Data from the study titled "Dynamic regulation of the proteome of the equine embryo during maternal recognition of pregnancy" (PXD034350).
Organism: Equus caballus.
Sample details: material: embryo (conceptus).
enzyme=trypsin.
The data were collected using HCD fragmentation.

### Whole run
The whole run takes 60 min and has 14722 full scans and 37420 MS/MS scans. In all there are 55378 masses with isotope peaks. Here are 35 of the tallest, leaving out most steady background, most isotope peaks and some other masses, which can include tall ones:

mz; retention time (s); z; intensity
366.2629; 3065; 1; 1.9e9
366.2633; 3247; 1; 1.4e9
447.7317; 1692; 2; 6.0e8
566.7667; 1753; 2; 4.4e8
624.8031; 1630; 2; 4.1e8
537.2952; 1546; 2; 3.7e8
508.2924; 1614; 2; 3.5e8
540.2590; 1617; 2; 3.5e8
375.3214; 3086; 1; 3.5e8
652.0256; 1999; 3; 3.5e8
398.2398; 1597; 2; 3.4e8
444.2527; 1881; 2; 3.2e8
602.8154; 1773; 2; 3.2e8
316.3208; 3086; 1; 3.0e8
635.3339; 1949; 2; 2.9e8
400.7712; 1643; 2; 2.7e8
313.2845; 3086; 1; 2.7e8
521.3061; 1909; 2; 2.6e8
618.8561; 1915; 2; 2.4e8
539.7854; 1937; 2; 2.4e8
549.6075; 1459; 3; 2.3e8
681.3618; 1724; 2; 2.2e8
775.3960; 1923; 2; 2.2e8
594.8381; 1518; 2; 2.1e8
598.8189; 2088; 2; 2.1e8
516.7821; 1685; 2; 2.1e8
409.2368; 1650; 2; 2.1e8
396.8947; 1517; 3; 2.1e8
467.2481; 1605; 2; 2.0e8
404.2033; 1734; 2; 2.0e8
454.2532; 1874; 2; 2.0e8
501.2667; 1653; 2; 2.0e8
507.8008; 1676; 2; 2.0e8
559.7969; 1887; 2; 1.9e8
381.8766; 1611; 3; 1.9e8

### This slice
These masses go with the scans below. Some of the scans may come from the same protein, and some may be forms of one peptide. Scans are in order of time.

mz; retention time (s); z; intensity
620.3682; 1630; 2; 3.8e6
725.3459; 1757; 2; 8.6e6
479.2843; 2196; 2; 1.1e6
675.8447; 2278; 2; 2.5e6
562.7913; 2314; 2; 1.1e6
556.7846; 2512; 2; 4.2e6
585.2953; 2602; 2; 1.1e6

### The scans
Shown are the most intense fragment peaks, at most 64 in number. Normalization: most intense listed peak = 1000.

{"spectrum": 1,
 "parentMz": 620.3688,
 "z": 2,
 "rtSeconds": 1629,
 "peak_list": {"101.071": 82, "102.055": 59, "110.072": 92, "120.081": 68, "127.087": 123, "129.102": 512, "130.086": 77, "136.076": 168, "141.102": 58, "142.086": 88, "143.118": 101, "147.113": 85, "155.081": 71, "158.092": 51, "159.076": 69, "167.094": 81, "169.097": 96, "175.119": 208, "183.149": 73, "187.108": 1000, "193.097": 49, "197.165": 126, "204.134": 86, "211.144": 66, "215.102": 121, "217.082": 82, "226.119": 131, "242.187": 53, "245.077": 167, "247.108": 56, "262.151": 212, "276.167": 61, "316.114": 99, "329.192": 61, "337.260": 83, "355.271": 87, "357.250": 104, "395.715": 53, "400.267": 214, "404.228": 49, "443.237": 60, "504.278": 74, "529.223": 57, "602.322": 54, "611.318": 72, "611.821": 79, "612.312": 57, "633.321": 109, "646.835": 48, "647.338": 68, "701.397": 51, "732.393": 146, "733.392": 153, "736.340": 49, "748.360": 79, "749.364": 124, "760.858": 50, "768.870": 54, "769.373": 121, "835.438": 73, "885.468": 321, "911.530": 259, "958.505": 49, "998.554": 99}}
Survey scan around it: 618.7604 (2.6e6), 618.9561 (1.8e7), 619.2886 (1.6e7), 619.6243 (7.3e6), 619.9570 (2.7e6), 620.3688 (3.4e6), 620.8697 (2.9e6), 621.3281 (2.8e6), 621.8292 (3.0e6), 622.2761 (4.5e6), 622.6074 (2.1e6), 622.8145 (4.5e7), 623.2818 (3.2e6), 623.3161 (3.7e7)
Peaks accounted for:
m/z 147.113: y1 +K
m/z 357.250: y3 +PL
m/z 885.468: y8
m/z 443.237: y8²⁺
m/z 998.554: y9 +L
m/z 242.187: b2 +KL
m/z 355.271: b3 +L
m/z 129.102: y1-H2O
m/z 130.086: y1-NH3
m/z 337.260: b3-H2O
m/z 101.071: immonium Q
m/z 102.055: immonium E
Sequence: KLLPESSQPLK (90%)

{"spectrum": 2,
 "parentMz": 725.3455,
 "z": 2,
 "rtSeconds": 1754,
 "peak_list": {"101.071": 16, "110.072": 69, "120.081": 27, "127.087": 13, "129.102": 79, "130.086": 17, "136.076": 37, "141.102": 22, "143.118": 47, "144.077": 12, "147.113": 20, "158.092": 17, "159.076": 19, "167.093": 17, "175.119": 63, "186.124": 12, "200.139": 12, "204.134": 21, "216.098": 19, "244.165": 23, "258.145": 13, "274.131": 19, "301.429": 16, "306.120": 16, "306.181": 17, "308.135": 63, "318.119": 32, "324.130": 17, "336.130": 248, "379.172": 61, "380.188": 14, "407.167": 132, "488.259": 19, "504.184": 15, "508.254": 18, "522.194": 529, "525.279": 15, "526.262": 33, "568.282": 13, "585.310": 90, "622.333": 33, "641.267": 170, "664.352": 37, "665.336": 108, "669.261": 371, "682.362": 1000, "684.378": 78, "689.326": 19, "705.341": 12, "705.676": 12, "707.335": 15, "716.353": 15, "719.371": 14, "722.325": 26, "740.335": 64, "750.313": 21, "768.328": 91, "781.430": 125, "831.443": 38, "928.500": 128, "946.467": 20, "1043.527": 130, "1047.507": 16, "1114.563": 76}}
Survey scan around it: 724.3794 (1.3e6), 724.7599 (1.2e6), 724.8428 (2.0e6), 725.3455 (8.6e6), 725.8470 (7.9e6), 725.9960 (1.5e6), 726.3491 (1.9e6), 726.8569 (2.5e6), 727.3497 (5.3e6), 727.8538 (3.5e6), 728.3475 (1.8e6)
Peaks accounted for:
m/z 175.119: y1 +R
m/z 684.378: y6
m/z 831.443: y7 +F
m/z 946.467: y8 +D
m/z 1047.507: y9 +T
m/z 158.092: y1-NH3
m/z 159.076: a2
m/z 101.071: immonium Q
m/z 120.081: immonium F
Sequence: EGTNTDFPQNAVR via the M+1 peak (60%); or none of these (40%)

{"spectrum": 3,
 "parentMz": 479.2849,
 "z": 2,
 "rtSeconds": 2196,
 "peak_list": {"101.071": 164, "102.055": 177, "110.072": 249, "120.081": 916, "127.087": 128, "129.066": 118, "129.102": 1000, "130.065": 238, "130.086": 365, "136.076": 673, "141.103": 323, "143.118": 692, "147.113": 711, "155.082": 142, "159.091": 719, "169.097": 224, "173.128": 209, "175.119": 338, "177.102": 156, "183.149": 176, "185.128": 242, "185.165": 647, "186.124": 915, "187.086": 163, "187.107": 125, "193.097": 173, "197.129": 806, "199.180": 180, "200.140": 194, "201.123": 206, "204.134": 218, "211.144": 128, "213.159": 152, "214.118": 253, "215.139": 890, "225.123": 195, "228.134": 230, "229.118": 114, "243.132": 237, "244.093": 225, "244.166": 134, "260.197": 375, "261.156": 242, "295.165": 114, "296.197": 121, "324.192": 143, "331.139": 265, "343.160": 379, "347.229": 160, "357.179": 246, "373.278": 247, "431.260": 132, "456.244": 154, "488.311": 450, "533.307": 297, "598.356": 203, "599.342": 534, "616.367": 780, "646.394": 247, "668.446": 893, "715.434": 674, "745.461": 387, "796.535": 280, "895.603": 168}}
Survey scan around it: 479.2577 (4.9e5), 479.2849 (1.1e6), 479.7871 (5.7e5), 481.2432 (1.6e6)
Peaks accounted for:
m/z 147.113: y1 +K
m/z 260.197: y2 +L
m/z 373.278: y3 +L
m/z 488.311: y4 +D
m/z 616.367: y5 +Q
m/z 715.434: y6 +V
m/z 243.132: b2 +EL
m/z 129.102: y1-H2O
m/z 130.086: y1-NH3
m/z 598.356: y5-H2O
m/z 599.342: y5-NH3
m/z 225.123: b2-H2O
m/z 324.192: b3-H2O
m/z 102.055: a1
m/z 215.139: a2
m/z 343.160: internal VQD
m/z 357.179: internal QDL
m/z 456.244: internal LVQD
m/z 101.071: immonium Q
Sequence: ELVQDLLK (98%)

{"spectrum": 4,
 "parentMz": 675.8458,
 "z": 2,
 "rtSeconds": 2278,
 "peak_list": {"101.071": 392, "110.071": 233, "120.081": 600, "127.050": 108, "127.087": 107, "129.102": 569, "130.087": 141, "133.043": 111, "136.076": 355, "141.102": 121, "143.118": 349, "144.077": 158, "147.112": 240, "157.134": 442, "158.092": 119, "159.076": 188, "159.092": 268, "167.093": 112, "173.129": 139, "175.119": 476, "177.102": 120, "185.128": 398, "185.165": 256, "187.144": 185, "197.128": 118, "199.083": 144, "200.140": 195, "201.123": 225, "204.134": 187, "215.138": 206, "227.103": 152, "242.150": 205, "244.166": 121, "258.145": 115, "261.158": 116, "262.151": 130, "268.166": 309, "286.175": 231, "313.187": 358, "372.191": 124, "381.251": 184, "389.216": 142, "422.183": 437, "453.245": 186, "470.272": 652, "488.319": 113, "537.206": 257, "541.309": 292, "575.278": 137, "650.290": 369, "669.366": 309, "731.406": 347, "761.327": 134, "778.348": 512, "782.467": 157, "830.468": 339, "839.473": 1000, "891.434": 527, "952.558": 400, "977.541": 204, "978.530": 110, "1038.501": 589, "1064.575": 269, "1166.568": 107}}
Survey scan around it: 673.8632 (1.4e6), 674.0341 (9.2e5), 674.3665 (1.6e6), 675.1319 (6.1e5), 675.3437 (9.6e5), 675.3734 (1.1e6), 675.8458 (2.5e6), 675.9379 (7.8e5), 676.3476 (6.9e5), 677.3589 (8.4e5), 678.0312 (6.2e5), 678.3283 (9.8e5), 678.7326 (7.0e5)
Peaks accounted for:
m/z 175.119: y1 +R
m/z 422.183: y3 +SC(+57.02)
m/z 537.206: y4 +D
m/z 650.290: y5 +I
m/z 778.348: y6 +Q
m/z 891.434: y7 +L
m/z 1038.501: y8 +F
m/z 1166.568: y9 +Q
m/z 185.128: b2 +AL
m/z 313.187: b3 +Q
m/z 158.092: y1-NH3
m/z 761.327: y6-NH3
m/z 575.278: y9-NH3²⁺
m/z 157.134: a2
m/z 389.216: internal LQF
m/z 101.071: immonium Q
m/z 120.081: immonium F
m/z 133.043: immonium C(cam)
Sequence: ALQFLQIDSC(+57.02)R (99%)
Probable second peptide in the scan: LATLLGLQAPPTR, 2+, precursor 675.91. Ions: b3 286.175, y4 470.272, y5 541.309, y6 669.366, y8 839.473, y9 952.558

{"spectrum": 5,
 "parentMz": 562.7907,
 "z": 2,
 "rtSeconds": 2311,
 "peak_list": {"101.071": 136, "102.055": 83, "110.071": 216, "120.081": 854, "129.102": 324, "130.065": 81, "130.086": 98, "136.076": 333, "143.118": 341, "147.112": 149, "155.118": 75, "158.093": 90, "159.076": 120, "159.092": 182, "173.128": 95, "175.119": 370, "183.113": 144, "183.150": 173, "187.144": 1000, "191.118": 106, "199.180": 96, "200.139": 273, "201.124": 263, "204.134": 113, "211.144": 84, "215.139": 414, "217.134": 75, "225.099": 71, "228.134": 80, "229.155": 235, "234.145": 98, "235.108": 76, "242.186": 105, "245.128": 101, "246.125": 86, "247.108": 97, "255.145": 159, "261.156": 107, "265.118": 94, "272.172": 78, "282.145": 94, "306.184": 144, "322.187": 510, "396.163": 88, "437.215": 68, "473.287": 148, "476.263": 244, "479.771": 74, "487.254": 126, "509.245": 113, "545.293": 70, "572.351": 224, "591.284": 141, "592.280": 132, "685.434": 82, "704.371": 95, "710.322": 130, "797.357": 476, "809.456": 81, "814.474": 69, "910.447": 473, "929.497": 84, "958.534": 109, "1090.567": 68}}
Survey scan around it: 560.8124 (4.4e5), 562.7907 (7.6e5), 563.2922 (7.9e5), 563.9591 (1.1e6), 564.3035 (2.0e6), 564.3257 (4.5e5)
Peaks accounted for:
m/z 175.119: y1 +R
m/z 322.187: y2 +F
m/z 437.215: y3 +D
m/z 797.357: y6 +SC(+57.02)I
m/z 910.447: y7 +L
m/z 215.139: b2 +TL
m/z 158.093: y1-NH3
m/z 187.144: a2
m/z 120.081: immonium F
Sequence: TLLSC(+57.02)IDFR (99%)

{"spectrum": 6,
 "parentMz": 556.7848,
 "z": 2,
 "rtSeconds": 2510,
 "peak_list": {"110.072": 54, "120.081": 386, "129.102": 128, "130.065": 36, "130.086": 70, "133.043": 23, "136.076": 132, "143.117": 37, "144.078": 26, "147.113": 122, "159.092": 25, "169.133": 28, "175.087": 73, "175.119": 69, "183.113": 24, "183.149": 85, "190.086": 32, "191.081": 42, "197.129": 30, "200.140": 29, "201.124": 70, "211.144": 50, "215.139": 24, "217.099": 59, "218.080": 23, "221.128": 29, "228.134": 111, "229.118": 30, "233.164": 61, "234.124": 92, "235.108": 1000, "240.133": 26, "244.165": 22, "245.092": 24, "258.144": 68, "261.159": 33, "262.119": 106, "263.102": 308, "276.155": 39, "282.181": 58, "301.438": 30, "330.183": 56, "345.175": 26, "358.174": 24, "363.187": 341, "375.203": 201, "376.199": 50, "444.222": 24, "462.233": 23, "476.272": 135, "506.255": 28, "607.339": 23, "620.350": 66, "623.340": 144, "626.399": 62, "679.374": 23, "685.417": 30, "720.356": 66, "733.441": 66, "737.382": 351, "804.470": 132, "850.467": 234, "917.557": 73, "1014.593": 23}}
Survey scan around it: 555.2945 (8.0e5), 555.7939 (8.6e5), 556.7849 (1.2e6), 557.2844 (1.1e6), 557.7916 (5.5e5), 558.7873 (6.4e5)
Peaks accounted for:
m/z 147.113: y1 +K
m/z 276.155: y2 +E
m/z 363.187: y3 +S
m/z 476.272: y4 +I
m/z 623.340: y5 +F
m/z 737.382: y6 +N
m/z 850.467: y7 +I
m/z 263.102: b2 +DF
m/z 129.102: y1-H2O
m/z 130.086: y1-NH3
m/z 258.144: y2-H2O
m/z 345.175: y3-H2O
m/z 720.356: y6-NH3
m/z 245.092: b2-H2O
m/z 358.174: b3-H2O
m/z 235.108: a2
m/z 183.113: internal IS-H2O
m/z 200.140: internal IN-CO
m/z 201.124: internal IS
m/z 228.134: internal IN
m/z 233.164: internal FI-CO
m/z 234.124: internal NF-CO
m/z 261.159: internal FI
m/z 262.119: internal NF
m/z 375.203: internal FIN
m/z 462.233: internal NFIS
m/z 120.081: immonium F
Sequence: DFINFISEK (99%)

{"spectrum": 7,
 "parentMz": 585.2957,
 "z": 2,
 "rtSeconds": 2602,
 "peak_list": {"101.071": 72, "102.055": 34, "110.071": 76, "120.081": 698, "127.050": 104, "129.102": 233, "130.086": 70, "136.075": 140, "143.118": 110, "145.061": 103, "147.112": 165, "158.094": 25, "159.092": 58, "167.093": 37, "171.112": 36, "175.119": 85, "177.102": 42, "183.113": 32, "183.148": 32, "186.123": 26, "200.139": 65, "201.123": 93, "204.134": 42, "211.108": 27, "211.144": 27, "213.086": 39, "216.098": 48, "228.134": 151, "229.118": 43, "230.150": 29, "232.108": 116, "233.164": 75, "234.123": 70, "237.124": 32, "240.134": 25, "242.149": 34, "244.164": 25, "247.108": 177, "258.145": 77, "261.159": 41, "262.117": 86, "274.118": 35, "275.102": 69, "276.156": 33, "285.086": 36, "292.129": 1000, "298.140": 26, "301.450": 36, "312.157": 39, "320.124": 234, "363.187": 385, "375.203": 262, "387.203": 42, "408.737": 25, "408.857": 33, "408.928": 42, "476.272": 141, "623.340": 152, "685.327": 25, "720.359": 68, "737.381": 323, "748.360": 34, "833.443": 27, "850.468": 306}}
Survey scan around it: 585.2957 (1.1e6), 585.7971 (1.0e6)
Peaks accounted for:
m/z 147.112: y1 +K
m/z 276.156: y2 +E
m/z 363.187: y3 +S
m/z 476.272: y4 +I
m/z 623.340: y5 +F
m/z 737.381: y6 +N
m/z 850.468: y7 +I
m/z 320.124: b2 +(+57.02)-DF
m/z 129.102: y1-H2O
m/z 130.086: y1-NH3
m/z 258.145: y2-H2O
m/z 720.359: y6-NH3
m/z 833.443: y7-NH3
m/z 145.061: a1
m/z 292.129: a2
m/z 183.113: internal IS-H2O
m/z 200.139: internal IN-CO
m/z 201.123: internal IS
m/z 228.134: internal IN
m/z 233.164: internal FI-CO
m/z 234.123: internal NF-CO
m/z 261.159: internal FI
m/z 262.117: internal NF
m/z 375.203: internal FIN
m/z 102.055: immonium E
m/z 120.081: immonium F
Sequence: (+57.02)-DFINFISEK (45%); or D(+57.02)FINFISEK (25%); or none of these (30%)
Too few site-determining ions to place the modification firmly.

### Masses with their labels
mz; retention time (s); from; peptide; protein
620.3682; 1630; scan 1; KLLPESSQPLK; TMX1
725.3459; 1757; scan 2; EGTNTDFPQNAVR via the M+1 peak (uncertain); TMX1, if the peptide is right
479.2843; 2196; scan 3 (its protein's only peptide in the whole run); ELVQDLLK; SEC24A (rests on one peptide)
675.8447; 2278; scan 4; ALQFLQIDSC(+57.02)R; ENOSF1
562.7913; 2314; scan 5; TLLSC(+57.02)IDFR; ENOSF1
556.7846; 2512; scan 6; DFINFISEK; TMX1
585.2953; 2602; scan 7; (+57.02)-DFINFISEK (only a guess); TMX1, if the peptide is right

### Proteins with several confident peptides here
- Scans 1 and 6: 2 peptides of Thioredoxin-related transmembrane protein 1 (TMX1, A0A9L0T937). These scans cover residues 235-243 and 334-344 of its 391 residues. Scans 2 and 7 may belong here too.
- Scans 4 and 5: 2 peptides of Mitochondrial enolase superfamily member 1 (ENOSF1, A0A9L0R198). These scans cover residues 145-153 and 321-331 of its 443 residues.